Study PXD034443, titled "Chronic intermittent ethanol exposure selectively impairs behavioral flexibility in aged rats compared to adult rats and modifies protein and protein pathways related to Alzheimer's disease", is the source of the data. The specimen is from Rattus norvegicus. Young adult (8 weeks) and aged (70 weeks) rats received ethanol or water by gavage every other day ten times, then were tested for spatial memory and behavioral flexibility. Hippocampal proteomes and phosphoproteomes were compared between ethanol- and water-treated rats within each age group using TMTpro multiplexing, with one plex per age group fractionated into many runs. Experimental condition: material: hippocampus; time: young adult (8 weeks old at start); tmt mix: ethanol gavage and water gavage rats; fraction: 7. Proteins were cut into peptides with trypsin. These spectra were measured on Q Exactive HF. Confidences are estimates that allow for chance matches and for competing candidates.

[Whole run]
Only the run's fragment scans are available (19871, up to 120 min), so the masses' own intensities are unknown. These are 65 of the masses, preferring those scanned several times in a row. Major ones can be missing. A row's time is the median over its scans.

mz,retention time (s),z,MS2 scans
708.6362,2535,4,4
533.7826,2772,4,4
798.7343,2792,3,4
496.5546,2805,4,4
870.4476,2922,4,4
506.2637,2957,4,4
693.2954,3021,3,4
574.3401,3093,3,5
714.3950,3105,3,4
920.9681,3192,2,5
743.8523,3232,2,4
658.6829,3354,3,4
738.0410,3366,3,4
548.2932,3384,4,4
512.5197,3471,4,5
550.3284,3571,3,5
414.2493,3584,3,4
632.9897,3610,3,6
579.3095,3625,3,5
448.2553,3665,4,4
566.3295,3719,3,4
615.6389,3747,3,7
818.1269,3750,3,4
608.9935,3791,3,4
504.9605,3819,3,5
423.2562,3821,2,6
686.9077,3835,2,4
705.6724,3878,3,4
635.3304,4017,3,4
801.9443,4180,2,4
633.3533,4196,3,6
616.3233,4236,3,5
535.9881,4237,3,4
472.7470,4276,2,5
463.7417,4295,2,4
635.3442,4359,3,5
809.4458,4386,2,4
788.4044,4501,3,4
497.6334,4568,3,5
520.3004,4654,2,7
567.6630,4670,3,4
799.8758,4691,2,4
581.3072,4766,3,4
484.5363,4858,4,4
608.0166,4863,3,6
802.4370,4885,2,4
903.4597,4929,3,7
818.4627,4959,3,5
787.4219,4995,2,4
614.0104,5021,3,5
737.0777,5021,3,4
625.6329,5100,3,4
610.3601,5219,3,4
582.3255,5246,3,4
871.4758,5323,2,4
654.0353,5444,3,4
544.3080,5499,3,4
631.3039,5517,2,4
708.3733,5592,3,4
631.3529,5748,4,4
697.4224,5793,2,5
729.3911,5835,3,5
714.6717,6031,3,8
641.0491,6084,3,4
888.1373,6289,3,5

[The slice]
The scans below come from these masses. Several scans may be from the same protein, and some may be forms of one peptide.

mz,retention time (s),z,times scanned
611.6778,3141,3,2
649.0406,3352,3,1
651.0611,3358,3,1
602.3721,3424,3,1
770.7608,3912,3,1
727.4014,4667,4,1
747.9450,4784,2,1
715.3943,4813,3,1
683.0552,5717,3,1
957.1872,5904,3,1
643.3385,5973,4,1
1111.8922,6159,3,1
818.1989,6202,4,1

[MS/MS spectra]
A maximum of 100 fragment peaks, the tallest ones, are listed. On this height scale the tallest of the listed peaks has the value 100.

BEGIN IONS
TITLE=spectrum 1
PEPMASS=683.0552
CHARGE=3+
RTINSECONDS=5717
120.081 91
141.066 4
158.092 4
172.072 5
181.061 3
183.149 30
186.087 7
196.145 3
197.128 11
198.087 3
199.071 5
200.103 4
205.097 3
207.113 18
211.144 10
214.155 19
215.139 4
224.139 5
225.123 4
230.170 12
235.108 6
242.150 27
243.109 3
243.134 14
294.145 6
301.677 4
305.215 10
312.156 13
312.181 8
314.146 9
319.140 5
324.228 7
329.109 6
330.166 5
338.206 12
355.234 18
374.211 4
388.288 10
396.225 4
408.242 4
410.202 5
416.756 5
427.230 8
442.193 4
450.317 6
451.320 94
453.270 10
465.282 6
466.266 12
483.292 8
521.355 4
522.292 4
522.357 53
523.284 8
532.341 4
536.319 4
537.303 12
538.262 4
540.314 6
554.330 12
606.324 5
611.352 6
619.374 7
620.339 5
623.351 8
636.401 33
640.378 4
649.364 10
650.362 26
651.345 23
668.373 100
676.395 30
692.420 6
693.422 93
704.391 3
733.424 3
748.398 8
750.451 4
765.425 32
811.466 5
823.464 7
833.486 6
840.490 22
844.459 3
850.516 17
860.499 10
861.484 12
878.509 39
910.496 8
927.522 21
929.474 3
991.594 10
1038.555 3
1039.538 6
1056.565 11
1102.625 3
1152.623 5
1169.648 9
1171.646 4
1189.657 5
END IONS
Proposed sequence: QLLQANPILESFGNAK[TMTpro]
Match probability: 99%
Also possible: -
Protein: Myosin-10 (Myh10, Q9JLT0)
Peaks accounted for: 668.373 -> b6, 451.320 -> y1, 693.422 -> y4, 120.081 -> imm. F, 522.357 -> y2, 878.509 -> b8, 636.401 -> y3, 765.425 -> b7, 676.395 -> y4-NH3, 183.149 -> int PI-CO, 242.150 -> b2, 650.362 -> b6-H2O, 651.345 -> b6-NH3, 840.490 -> y5, 927.522 -> y6, 214.155 -> a2, 355.234 -> b3, 207.113 -> int SF-CO, 850.516 -> a8, 243.134 -> int LE, 312.156 -> int LES-H2O, 338.206 -> b3-NH3, 537.303 -> b5-NH3, 554.330 -> b5, 861.484 -> b8-NH3, 466.266 -> b4-NH3, 1056.565 -> y7, 305.215 -> whole tag, 211.144 -> int PI, 860.499 -> b8-H2O, 991.594 -> b9, 453.270 -> int PILE, 1169.648 -> y8, 314.146 -> int QAN, 483.292 -> b4, 910.496 -> y6-NH3, 748.398 -> b7-NH3, 427.230 -> int LQAN, 823.464 -> y5-NH3, 619.374 -> y3-NH3, 186.087 -> int AN, 324.228 -> int PIL, 235.108 -> int SF, 1039.538 -> y7-NH3, 465.282 -> b4-H2O, 1152.623 -> y8-NH3, 224.139 -> b2-H2O, 172.072 -> int GN, 319.140 -> int FGN, 330.166 -> int LES, 1189.657 -> b11-H2O, 215.139 -> int LE-CO, 536.319 -> b5-H2O, 200.103 -> int QA, 640.378 -> a6, 396.225 -> int ANPI, 158.092 -> int AN-CO, 225.123 -> b2-NH3, 205.097 -> int FG, 1038.555 -> y7-H2O, 243.109 -> int GNA, 1102.625 -> b10-H2O

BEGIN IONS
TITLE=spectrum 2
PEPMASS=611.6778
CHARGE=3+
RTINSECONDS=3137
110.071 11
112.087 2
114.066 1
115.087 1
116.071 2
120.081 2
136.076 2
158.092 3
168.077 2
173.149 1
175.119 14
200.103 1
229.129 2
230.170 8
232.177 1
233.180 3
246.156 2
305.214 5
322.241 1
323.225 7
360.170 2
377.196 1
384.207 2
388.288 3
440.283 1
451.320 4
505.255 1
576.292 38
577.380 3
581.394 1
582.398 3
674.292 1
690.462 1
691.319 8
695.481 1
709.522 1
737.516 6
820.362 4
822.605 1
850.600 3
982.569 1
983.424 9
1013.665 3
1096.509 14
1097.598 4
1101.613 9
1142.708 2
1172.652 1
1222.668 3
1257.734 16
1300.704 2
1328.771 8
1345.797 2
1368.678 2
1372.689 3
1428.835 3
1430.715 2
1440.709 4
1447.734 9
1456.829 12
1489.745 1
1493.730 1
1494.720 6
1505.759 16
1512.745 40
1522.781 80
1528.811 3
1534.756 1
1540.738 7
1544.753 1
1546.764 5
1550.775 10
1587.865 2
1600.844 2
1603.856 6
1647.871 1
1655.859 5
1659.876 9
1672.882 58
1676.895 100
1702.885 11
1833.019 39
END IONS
Proposed sequence: [TMTpro]-K[TMTpro]LYEDAQMAR
Match probability: 99%
Also possible: -
Protein: Rap guanine nucleotide exchange factor 2 (Rapgef2, F1M386)
Peaks accounted for: 1833.019 -> parent, 576.292 -> y5, 1257.734 -> b5, 175.119 -> y1, 1096.509 -> y9, 1456.829 -> b7, 983.424 -> y8, 1328.771 -> b6, 691.319 -> y6, 737.516 -> b1, 305.214 -> whole tag, 820.362 -> y7, 850.600 -> b2, 158.092 -> y1-NH3, 1428.835 -> a7, 1013.665 -> b3, 1142.708 -> b4, 360.170 -> y3-NH3, 229.129 -> y2-NH3, 136.076 -> imm. Y, 1587.865 -> b8, 112.087 -> imm. R-NH3, 246.156 -> y2, 709.522 -> a1, 505.255 -> y4, 822.605 -> a2, 377.196 -> y3, 674.292 -> y6-NH3

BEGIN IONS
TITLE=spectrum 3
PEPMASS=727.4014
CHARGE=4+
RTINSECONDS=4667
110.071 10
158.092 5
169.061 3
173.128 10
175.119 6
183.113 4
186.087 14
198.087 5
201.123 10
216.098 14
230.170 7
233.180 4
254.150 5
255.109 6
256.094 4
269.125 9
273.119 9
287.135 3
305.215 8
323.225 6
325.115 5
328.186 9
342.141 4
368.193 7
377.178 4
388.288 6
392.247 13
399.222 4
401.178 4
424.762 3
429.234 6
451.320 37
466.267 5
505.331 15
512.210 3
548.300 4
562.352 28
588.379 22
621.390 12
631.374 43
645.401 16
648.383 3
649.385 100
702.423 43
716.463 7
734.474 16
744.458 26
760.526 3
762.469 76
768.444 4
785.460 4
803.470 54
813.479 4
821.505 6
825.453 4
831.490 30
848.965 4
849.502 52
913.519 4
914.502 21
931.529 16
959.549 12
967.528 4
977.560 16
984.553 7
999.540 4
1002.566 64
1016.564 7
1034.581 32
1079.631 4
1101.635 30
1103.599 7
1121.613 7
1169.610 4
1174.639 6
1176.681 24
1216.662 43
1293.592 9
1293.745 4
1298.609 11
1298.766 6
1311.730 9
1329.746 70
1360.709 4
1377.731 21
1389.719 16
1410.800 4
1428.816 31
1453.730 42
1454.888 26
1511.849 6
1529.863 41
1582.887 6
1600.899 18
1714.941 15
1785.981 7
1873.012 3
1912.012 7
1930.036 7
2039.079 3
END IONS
Proposed sequence: [TMTpro]-SLGSLSQGSANATVLDVAQTGGHK[TMTpro]
Match probability: 99%
Also possible: -
Protein: Rap guanine nucleotide exchange factor 2 (Rapgef2, F1M386)
Peaks accounted for: 649.385 -> b4, 762.469 -> b5, 1329.746 -> y10, 1002.566 -> y7, 803.470 -> y5, 849.502 -> b6, 1216.662 -> y9, 702.423 -> y4, 631.374 -> b4-H2O, 1529.863 -> y12, 451.320 -> y1, 1034.581 -> b8, 1428.816 -> y11, 831.490 -> b6-H2O, 1101.635 -> y8, 562.352 -> b3, 744.458 -> b5-H2O, 588.379 -> y2, 914.502 -> y6-NH3, 1377.731 -> b12, 1600.899 -> y13, 645.401 -> y3, 931.529 -> y6, 734.474 -> a5, 977.560 -> b7, 505.331 -> b2, 1714.941 -> y14, 186.087 -> int QG, 216.098 -> int SQ, 392.247 -> b1, 959.549 -> b7-H2O, 621.390 -> a4, 201.123 -> int SL, 173.128 -> int SL-CO, 110.071 -> imm. H, 328.186 -> int VLD, 273.119 -> int SQG, 1311.730 -> y10-H2O, 269.125 -> int NAT-H2O, 305.215 -> whole tag, 984.553 -> y7-H2O, 1016.564 -> b8-H2O, 1103.599 -> b9-H2O, 1930.036 -> y17, 1912.012 -> y17-H2O, 1785.981 -> y15, 1121.613 -> b9, 1174.639 -> b10-H2O, 1511.849 -> y12-H2O, 1582.887 -> y13-H2O, 255.109 -> int SQG-H2O, 429.234 -> int TVLD, 821.505 -> a6, 466.267 -> y6^2, 158.092 -> int QG-CO, 198.087 -> int SQ-H2O, 848.965 -> y14-H2O^2, 1410.800 -> y11-H2O, 913.519 -> y6-H2O, 183.113 -> int SL-H2O, 1360.709 -> b12-NH3, 399.222 -> int LDVA, 785.460 -> y5-H2O, 287.135 -> int NAT, 1873.012 -> y16

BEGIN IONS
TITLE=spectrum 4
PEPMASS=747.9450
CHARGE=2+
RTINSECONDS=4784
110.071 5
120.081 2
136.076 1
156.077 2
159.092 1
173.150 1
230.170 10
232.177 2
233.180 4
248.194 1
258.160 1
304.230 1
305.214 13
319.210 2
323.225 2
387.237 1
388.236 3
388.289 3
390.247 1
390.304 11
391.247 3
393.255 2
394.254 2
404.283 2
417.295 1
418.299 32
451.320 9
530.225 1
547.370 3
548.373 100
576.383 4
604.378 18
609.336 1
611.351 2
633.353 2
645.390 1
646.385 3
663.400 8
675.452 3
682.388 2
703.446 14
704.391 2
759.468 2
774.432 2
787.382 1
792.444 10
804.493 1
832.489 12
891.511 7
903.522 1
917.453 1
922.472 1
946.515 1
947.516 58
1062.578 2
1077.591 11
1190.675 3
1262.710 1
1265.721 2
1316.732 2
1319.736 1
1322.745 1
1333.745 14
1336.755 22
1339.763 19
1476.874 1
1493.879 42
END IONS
Proposed sequence: [TMTpro]-LWVEDPK[TMTpro]
Match probability: 99%
Also possible: -
Protein: non-specific serine/threonine protein kinase (Wnk2, A0A0G2KAS8)
Peaks accounted for: 548.373 -> y2, 947.516 -> b5, 418.299 -> b1, 604.378 -> b2, 703.446 -> b3, 305.214 -> whole tag, 832.489 -> b4, 1077.591 -> y6, 390.304 -> a1, 792.444 -> y4, 451.320 -> y1, 663.400 -> y3, 891.511 -> y5, 576.383 -> a2, 675.452 -> a3, 774.432 -> y4-H2O, 804.493 -> a4, 159.092 -> imm. W, 645.390 -> y3-H2O, 530.225 -> int WVED

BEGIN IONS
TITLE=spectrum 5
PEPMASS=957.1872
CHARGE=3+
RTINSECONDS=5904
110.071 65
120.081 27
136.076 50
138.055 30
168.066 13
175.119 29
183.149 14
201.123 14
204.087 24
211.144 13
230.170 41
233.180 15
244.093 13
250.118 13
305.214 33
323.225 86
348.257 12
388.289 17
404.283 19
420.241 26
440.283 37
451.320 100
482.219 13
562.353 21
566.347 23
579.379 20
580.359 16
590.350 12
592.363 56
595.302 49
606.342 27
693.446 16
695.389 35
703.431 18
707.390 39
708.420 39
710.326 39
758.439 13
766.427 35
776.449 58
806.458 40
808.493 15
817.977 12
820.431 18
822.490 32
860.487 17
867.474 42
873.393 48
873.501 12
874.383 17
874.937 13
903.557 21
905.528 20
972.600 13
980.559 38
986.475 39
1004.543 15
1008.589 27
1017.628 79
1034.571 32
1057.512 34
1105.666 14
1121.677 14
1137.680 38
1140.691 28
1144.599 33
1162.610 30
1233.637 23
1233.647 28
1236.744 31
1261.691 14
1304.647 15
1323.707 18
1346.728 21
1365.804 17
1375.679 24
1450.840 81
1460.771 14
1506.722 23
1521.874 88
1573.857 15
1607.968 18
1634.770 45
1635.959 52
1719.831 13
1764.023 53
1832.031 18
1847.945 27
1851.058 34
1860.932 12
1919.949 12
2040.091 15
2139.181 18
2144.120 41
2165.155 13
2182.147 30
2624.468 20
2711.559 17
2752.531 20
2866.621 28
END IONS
Proposed sequence: [TMTpro]-SSLPSPMSAALSSQQLLTAEDK[TMTpro]
Match probability: 99%
Also possible: -
Protein: Eukaryotic translation initiation factor 4 gamma, 3 (Eif4g3, A0A8I6A378)
Peaks accounted for: 451.320 -> y1, 776.449 -> b5, 592.363 -> b3, 867.474 -> y5, 980.559 -> y6, 766.427 -> y4, 695.389 -> y3, 305.214 -> whole tag, 1144.599 -> b9-H2O, 1162.610 -> b9, 1233.647 -> b10, 566.347 -> y2, 1346.728 -> b11, 1004.543 -> b7, 758.439 -> b5-H2O, 873.501 -> b6

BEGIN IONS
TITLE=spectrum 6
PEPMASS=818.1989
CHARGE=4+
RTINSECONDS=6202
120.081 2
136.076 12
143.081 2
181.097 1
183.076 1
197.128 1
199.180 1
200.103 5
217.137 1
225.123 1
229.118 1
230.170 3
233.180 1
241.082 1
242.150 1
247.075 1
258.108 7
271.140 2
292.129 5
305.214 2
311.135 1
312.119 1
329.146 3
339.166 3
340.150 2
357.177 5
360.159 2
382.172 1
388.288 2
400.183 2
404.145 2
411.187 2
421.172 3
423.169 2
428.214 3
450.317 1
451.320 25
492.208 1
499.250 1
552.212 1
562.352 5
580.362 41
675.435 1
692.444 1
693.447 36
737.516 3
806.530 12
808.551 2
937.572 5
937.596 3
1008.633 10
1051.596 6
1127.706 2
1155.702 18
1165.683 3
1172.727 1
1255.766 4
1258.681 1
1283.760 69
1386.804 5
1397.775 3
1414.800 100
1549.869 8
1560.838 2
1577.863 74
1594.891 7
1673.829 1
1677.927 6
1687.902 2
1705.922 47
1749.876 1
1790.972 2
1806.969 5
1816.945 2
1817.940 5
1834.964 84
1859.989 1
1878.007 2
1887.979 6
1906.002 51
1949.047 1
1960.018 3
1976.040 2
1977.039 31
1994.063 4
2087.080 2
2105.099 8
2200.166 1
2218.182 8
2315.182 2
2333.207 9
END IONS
Proposed sequence: [TMTpro]-K[TMTpro]AEAFQMYQEAAQLDMLLEK[TMTpro]
Match probability: 99%
Also possible: -
Protein: Flotillin-1 (Flot1, Q9Z1E1)
Peaks accounted for: 1414.800 -> b7, 1834.964 -> b10, 1577.863 -> b8, 1283.760 -> b6, 1906.002 -> b11, 1705.922 -> b9, 580.362 -> y2, 693.447 -> y3, 1977.039 -> b12, 451.320 -> y1, 1155.702 -> b5, 136.076 -> imm. Y, 806.530 -> y4, 1008.633 -> b4, 2333.207 -> b15, 2218.182 -> b14, 2105.099 -> b13, 1549.869 -> a8, 258.108 -> int QE, 1887.979 -> b11-H2O, 1677.927 -> a9, 937.572 -> y5, 357.177 -> int QLD, 200.103 -> int AQ, 562.352 -> y2-H2O, 1386.804 -> a7, 292.129 -> int YQ, 1817.940 -> b10-NH3, 1806.969 -> a10, 1255.766 -> a6, 1397.775 -> b7-NH3, 329.146 -> int QEA, 1960.018 -> b12-NH3, 421.172 -> int YQE, 1165.683 -> y7, 737.516 -> b1, 937.596 -> b3, 428.214 -> int AQLD, 1687.902 -> b9-H2O, 2315.182 -> b15-H2O, 305.214 -> whole tag, 360.159 -> int LDM, 1878.007 -> a11, 271.140 -> int AAQ, 143.081 -> int AA, 2087.080 -> b13-H2O, 1816.945 -> b10-H2O, 808.551 -> b2, 423.169 -> int QMY, 120.081 -> imm. F, 1560.838 -> b8-NH3, 400.183 -> int QEAA, 1127.706 -> a5, 242.150 -> int QL, 2200.166 -> b14-H2O, 675.435 -> y3-H2O, 247.075 -> int DM, 1949.047 -> a12, 311.135 -> int QEA-H2O, 229.118 -> int LD, 492.208 -> int YQEA, 552.212 -> int MYQE

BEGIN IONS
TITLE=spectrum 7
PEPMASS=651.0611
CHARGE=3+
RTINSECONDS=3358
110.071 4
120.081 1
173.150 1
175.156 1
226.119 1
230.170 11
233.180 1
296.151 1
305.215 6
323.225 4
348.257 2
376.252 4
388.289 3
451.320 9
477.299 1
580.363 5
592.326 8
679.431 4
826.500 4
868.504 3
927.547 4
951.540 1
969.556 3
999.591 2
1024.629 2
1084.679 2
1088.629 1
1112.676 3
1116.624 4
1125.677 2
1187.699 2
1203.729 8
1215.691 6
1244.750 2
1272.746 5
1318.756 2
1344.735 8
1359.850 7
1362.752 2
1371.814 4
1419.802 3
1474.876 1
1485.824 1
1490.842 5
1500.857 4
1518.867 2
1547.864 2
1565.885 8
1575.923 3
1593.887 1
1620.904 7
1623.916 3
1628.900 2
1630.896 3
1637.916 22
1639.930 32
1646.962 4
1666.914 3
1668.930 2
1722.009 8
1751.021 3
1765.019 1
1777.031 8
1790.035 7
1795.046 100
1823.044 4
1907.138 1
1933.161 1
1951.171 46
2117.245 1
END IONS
Proposed sequence: [TMTpro]-ATDK[TMTpro]TFVEK[TMTpro]
Match probability: 99%
Also possible: -
Protein: Myosin-10 (Myh10, Q9JLT0)
Peaks accounted for: 1951.171 -> parent, 451.320 -> y1, 592.326 -> b3, 1359.850 -> y6, 305.215 -> whole tag, 580.363 -> y2, 1272.746 -> b6, 1500.857 -> b8, 1371.814 -> b7, 826.500 -> y4, 927.547 -> y5, 679.431 -> y3, 376.252 -> b1, 1575.923 -> y8, 1125.677 -> b5, 348.257 -> a1, 1244.750 -> a6, 1024.629 -> b4, 477.299 -> b2, 1474.876 -> y7, 120.081 -> imm. F

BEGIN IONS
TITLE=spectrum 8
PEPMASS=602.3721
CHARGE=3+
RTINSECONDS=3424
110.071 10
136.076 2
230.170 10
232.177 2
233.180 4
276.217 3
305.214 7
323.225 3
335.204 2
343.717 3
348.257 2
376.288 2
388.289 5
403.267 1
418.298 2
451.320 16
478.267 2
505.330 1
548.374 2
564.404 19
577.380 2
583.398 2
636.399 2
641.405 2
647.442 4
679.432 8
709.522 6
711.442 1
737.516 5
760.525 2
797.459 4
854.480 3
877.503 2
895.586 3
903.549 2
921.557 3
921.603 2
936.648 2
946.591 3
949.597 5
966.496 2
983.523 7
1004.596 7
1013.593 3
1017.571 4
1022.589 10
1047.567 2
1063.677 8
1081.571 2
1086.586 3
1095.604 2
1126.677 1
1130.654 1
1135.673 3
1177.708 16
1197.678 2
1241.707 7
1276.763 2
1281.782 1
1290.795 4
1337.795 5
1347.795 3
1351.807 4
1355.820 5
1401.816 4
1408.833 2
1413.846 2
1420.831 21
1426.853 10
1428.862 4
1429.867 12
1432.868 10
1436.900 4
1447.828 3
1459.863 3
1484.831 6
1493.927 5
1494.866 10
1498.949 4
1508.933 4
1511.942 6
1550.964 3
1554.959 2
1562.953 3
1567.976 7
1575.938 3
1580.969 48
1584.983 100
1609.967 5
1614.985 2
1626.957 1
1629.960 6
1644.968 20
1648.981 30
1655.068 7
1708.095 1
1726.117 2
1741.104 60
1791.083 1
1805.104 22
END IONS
Proposed sequence: [TMTpro]-K[TMTpro]M[Oxidation]EIDLK[TMTpro]
Match probability: 90%
Also possible: -
Protein: Myosin-10 (Myh10, Q9JLT0)
Peaks accounted for: 1805.104 -> parent, 564.404 -> y2, 451.320 -> y1, 1177.708 -> b5-CH4SO, 679.432 -> y3, 305.214 -> whole tag, 1004.596 -> y6-CH4SO, 1241.707 -> b5, 709.522 -> a1, 949.597 -> b3-CH4SO, 737.516 -> b1, 1290.795 -> b6-CH4SO, 1013.593 -> b3, 921.557 -> y5, 903.549 -> y5-H2O, 1126.677 -> b4

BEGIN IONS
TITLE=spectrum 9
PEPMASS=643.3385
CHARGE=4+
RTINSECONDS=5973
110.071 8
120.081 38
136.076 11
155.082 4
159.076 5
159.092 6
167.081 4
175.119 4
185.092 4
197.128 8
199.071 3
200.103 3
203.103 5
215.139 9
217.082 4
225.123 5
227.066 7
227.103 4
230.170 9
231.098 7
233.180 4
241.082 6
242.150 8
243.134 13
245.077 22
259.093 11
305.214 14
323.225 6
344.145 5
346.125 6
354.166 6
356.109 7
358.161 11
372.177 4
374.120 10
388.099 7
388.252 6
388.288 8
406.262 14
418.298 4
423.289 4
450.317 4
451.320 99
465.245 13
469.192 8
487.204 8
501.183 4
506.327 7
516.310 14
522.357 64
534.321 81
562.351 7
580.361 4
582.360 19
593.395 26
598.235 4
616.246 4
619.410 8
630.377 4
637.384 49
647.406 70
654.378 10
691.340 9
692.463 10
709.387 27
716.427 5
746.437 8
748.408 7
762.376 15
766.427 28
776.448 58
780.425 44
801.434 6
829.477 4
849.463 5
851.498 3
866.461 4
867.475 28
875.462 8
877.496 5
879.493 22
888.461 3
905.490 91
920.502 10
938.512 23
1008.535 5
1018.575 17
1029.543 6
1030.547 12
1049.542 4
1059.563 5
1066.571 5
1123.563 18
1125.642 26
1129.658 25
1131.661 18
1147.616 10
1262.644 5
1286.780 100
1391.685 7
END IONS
Proposed sequence: [TMTpro]-TQLEELEDELQATEDAK[TMTpro]
Match probability: 99%
Also possible: -
Protein: Myosin-10 (Myh10, Q9JLT0) (or a close relative)
Peaks accounted for: 451.320 -> y1, 905.490 -> b5, 534.321 -> b2, 647.406 -> b3, 522.357 -> y2, 776.448 -> b4, 637.384 -> y3, 766.427 -> y4, 867.475 -> y5, 938.512 -> y6, 245.077 -> int ED, 1018.575 -> b6, 406.262 -> b1, 516.310 -> b2-H2O, 305.214 -> whole tag, 243.134 -> int LE, 358.161 -> int LED, 259.093 -> int EE, 374.120 -> int EDE, 1147.616 -> b7, 920.502 -> y6-H2O, 215.139 -> int LE-CO, 242.150 -> int QL, 487.204 -> int ELED, 619.410 -> a3, 356.109 -> int EDE-H2O, 227.066 -> int ED-H2O, 1391.685 -> b9, 231.098 -> int TE, 506.327 -> a2, 241.082 -> int EE-H2O, 346.125 -> int TED, 354.166 -> int LEE-H2O, 1066.571 -> y7, 877.496 -> a5, 225.123 -> int LE-H2O, 849.463 -> y5-H2O, 203.103 -> int TE-CO, 1262.644 -> b8, 1049.542 -> y7-NH3, 372.177 -> int LEE, 630.377 -> b3-NH3, 217.082 -> int ED-CO, 888.461 -> b5-NH3, 200.103 -> int QA

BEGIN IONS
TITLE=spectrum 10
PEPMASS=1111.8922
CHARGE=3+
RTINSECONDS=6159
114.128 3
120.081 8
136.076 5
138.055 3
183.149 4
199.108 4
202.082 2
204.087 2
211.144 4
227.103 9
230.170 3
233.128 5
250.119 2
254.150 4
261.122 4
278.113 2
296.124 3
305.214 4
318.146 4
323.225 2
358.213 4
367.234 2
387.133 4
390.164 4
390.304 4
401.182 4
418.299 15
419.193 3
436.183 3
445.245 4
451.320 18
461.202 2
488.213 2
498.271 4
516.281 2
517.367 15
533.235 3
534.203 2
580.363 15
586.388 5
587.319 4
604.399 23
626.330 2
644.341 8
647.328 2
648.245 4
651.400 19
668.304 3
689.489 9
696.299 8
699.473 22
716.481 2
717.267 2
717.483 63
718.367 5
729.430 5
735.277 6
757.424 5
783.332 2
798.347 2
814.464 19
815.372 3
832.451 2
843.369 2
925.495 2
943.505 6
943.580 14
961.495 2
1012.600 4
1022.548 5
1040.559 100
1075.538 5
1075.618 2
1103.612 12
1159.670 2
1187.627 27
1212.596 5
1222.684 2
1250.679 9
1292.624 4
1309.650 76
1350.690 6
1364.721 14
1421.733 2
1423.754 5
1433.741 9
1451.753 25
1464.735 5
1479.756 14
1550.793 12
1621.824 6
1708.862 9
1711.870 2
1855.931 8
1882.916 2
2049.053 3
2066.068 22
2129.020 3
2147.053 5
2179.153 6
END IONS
Proposed sequence: [TMTpro]-IVSLPEC[Carbamidomethyl]FNSPYGTNYFPEYAEK[TMTpro]
Match probability: 99%
Also possible: -
Protein: Omega-amidase NIT2 (Nit2, Q497B0)
Peaks accounted for: 1040.559 -> y6, 717.483 -> b4, 1187.627 -> y7, 1451.753 -> b10, 604.399 -> b3, 699.473 -> b4-H2O, 651.400 -> y3, 814.464 -> y4, 451.320 -> y1, 517.367 -> b2, 418.299 -> b1, 580.363 -> y2, 943.580 -> b6, 1364.721 -> b9, 1103.612 -> b7, 1433.741 -> b10-H2O, 227.103 -> int PE, 689.489 -> a4, 1250.679 -> b8, 696.299 -> int PYGTNY, 120.081 -> imm. F, 943.505 -> y5, 1350.690 -> y8, 735.277 -> int PEC[Carbamidomethyl]FNS, 586.388 -> b3-H2O, 233.128 -> int PY-CO, 1423.754 -> a10, 136.076 -> imm. Y, 1022.548 -> y6-H2O, 1464.735 -> y9, 2147.053 -> b16, 387.133 -> int PEC[Carbamidomethyl], 305.214 -> whole tag, 183.149 -> int LP-CO, 211.144 -> int LP, 390.304 -> a1, 318.146 -> int PYG, 261.122 -> int PY, 648.245 -> int PEC[Carbamidomethyl]FN, 199.108 -> int PE-CO, 390.164 -> int PEY, 533.235 -> int PYGTN, 419.193 -> int PYGT, 2129.020 -> b16-H2O, 436.183 -> int YGTN, 1711.870 -> b12, 1222.684 -> a8, 250.119 -> int NY-CO, 1075.618 -> a7, 1882.916 -> y13, 461.202 -> int PEYA, 925.495 -> y5-H2O, 202.082 -> int NS, 534.203 -> int PEC[Carbamidomethyl]F, 278.113 -> int NY

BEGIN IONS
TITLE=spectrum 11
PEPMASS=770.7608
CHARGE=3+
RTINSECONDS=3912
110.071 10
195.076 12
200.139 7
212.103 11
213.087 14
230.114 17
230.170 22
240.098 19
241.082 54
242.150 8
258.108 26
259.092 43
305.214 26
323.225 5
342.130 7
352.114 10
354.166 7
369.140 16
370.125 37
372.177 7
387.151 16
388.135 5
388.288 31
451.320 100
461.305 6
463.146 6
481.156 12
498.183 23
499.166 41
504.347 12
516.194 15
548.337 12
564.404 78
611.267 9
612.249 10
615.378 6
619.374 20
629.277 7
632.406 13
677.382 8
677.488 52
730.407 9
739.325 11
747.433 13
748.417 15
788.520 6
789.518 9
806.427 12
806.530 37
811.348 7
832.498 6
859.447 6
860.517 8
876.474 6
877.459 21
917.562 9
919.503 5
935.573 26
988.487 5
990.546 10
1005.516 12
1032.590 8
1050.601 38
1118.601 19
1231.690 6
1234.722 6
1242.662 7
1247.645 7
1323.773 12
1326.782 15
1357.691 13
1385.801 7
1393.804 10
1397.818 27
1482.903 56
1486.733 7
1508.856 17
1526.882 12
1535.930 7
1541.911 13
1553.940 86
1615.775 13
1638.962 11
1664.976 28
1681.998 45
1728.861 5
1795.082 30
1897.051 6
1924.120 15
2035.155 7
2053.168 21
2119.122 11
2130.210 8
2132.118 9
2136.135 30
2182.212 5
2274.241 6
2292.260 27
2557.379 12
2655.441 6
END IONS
Proposed sequence: QEEELQAK[TMTpro]DEELLK[TMTpro]
Match probability: 99%
Also possible: -
Protein: Myosin-10 (Myh10, Q9JLT0)
Peaks accounted for: 451.320 -> y1, 1553.940 -> y8, 564.404 -> y2, 1482.903 -> y7, 241.082 -> b2-NH3, 677.488 -> y3, 1681.998 -> y9, 259.092 -> int EE, 499.166 -> b4-NH3, 1050.601 -> y6, 806.530 -> y4, 370.125 -> b3-NH3, 1795.082 -> y10, 1664.976 -> y9-NH3, 305.214 -> whole tag, 935.573 -> y5, 258.108 -> b2, 498.183 -> b4-H2O, 2053.168 -> y12, 619.374 -> int AK[TMTpro]D, 240.098 -> b2-H2O, 230.114 -> a2, 369.140 -> b3-H2O, 387.151 -> b3, 1924.120 -> y11, 748.417 -> int AK[TMTpro]DE, 516.194 -> b4, 1357.691 -> b9-H2O, 632.406 -> int QAK[TMTpro], 747.433 -> int QAK[TMTpro]D, 1615.775 -> b11-H2O, 504.347 -> int AK[TMTpro], 806.427 -> int K[TMTpro]DEE, 548.337 -> int K[TMTpro]D, 739.325 -> b6-H2O, 612.249 -> b5-NH3, 917.562 -> y5-H2O, 611.267 -> b5-H2O, 242.150 -> int LQ, 677.382 -> int K[TMTpro]DE, 1032.590 -> y6-H2O, 1535.930 -> y8-H2O, 1242.662 -> b8-H2O, 1486.733 -> b10-H2O, 372.177 -> int EEL, 811.348 -> b7-NH3, 629.277 -> b5, 2035.155 -> y12-H2O, 354.166 -> int EEL-H2O, 832.498 -> y9-H2O^2, 788.520 -> y4-H2O, 388.135 -> int EEE, 1728.861 -> b12-H2O, 2182.212 -> y13

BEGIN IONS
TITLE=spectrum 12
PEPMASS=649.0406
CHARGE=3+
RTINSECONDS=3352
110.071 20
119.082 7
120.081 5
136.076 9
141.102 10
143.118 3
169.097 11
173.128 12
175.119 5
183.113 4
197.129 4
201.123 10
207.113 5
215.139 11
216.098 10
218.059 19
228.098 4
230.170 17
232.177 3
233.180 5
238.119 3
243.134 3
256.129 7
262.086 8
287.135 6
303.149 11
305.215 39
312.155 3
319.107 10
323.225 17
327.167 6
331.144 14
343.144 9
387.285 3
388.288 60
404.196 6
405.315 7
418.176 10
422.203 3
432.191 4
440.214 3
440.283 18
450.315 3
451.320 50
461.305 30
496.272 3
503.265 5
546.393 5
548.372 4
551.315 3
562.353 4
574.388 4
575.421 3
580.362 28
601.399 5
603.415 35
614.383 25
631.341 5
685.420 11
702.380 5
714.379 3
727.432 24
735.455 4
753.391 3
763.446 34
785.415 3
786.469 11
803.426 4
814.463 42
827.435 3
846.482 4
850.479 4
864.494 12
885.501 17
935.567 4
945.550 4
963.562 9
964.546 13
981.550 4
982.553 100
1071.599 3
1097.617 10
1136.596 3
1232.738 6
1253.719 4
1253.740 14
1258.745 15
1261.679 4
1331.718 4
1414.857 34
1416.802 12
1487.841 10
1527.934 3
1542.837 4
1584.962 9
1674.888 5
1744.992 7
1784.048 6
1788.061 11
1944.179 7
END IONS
Proposed sequence: VTC[Carbamidomethyl]GIK[TMTpro]PASFEK[TMTpro]
Match probability: 99%
Also possible: -
Protein: non-specific serine/threonine protein kinase (Wnk2, A0A0G2KAS8)
Peaks accounted for: 982.553 -> y6, 451.320 -> y1, 814.463 -> y4, 305.215 -> whole tag, 603.415 -> int GIK[TMTpro], 763.446 -> int C[Carbamidomethyl]GIK[TMTpro], 1414.857 -> y7, 580.362 -> y2, 727.432 -> y3, 885.501 -> y5, 331.144 -> int C[Carbamidomethyl]GI, 964.546 -> y6-H2O, 864.494 -> y10-NH3^2, 173.128 -> a2, 319.107 -> int TC[Carbamidomethyl]G, 418.176 -> b4, 201.123 -> b2, 343.144 -> b3-H2O, 1584.962 -> y9, 963.562 -> b6, 1744.992 -> y10, 256.129 -> int PAS, 120.081 -> imm. F, 601.399 -> int K[TMTpro]PA, 432.191 -> int TC[Carbamidomethyl]GI, 183.113 -> b2-H2O, 562.353 -> y2-H2O, 935.567 -> a6, 945.550 -> b6-H2O, 1527.934 -> y8, 238.119 -> int PAS-H2O

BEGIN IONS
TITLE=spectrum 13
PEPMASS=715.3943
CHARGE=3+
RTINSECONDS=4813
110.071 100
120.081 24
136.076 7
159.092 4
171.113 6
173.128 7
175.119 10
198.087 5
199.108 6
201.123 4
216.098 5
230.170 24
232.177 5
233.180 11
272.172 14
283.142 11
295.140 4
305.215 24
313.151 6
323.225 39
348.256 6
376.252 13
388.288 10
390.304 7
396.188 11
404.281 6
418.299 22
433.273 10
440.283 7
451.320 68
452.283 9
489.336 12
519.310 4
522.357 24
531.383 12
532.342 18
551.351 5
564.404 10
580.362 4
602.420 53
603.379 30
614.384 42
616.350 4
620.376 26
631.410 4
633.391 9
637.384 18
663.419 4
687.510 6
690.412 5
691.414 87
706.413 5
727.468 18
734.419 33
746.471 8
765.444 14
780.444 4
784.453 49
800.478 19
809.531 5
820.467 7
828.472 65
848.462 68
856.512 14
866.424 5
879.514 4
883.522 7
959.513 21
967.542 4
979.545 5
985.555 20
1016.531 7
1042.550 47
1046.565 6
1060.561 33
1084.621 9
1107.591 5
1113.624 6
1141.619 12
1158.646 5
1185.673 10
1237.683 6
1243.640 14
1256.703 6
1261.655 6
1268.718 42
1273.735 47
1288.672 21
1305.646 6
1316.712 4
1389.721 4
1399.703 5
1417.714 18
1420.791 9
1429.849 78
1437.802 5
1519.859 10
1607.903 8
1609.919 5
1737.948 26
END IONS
Proposed sequence: [TMTpro]-AIMAHMTVEEIYK[TMTpro]
Match probability: 99%
Also possible: -
Protein: Flotillin-1 (Flot1, Q9Z1E1)
Peaks accounted for: 110.071 -> imm. H, 691.414 -> b4, 451.320 -> y1, 828.472 -> b5, 1042.550 -> b7-H2O, 614.384 -> y2, 1060.561 -> b7, 620.376 -> b3, 305.215 -> whole tag, 959.513 -> b6, 1288.672 -> b9, 985.555 -> y5, 800.478 -> a5, 1417.714 -> b10, 727.468 -> y3, 856.512 -> y4, 376.252 -> b1, 489.336 -> b2, 1141.619 -> b8-H2O, 1185.673 -> y7, 1084.621 -> y6, 136.076 -> imm. Y, 348.256 -> a1, 1399.703 -> b10-H2O, 967.542 -> y5-H2O, 1389.721 -> a10, 663.419 -> a4, 1316.712 -> y8
Likely co-fragmented peptide: [TMTpro]-FVVDVDK[TMTpro], charge 2, m/z 715.43; its peaks: 551.351 -> b2, 765.444 -> b4, 780.444 -> y4, 879.514 -> y5, 979.545 -> b6

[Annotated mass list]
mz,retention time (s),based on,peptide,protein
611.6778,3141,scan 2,[TMTpro]-K[TMTpro]LYEDAQMAR,Rapgef2
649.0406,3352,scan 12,VTC[Carbamidomethyl]GIK[TMTpro]PASFEK[TMTpro],Wnk2
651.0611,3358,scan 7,[TMTpro]-ATDK[TMTpro]TFVEK[TMTpro],Myh10
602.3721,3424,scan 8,[TMTpro]-K[TMTpro]M[Oxidation]EIDLK[TMTpro],Myh10
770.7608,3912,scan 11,QEEELQAK[TMTpro]DEELLK[TMTpro],Myh10
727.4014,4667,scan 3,[TMTpro]-SLGSLSQGSANATVLDVAQTGGHK[TMTpro],Rapgef2
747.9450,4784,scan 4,[TMTpro]-LWVEDPK[TMTpro],Wnk2
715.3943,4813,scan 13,[TMTpro]-AIMAHMTVEEIYK[TMTpro],Flot1
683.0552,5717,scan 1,QLLQANPILESFGNAK[TMTpro],Myh10
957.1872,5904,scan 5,[TMTpro]-SSLPSPMSAALSSQQLLTAEDK[TMTpro],Eif4g3
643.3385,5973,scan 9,[TMTpro]-TQLEELEDELQATEDAK[TMTpro],Myh10 (or a close relative)
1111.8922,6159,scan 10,[TMTpro]-IVSLPEC[Carbamidomethyl]FNSPYGTNYFPEYAEK[TMTpro],Nit2
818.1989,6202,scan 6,[TMTpro]-K[TMTpro]AEAFQMYQEAAQLDMLLEK[TMTpro],Flot1

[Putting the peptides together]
- Scans 1, 7, 8, 9 and 11: 5 peptides of Myosin-10 (Myh10, Q9JLT0). These scans cover residues 217-232, 544-552, 850-863, 1546-1562 and 1621-1627 of its 1976 residues. 1 of the peptides could also come from a close relative.
- Scans 2 and 3: 2 peptides of Rap guanine nucleotide exchange factor 2 (Rapgef2, F1M386). These scans cover residues 930-953 and 966-975 of its 1496 residues.
- Scans 4 and 12: 2 peptides of non-specific serine/threonine protein kinase (Wnk2, A0A0G2KAS8). These scans cover residues 409-420 and 478-484 of its 2153 residues.
- Scans 6 and 13: 2 peptides of Flotillin-1 (Flot1, Q9Z1E1). These scans cover residues 110-122 and 341-360 of its 428 residues.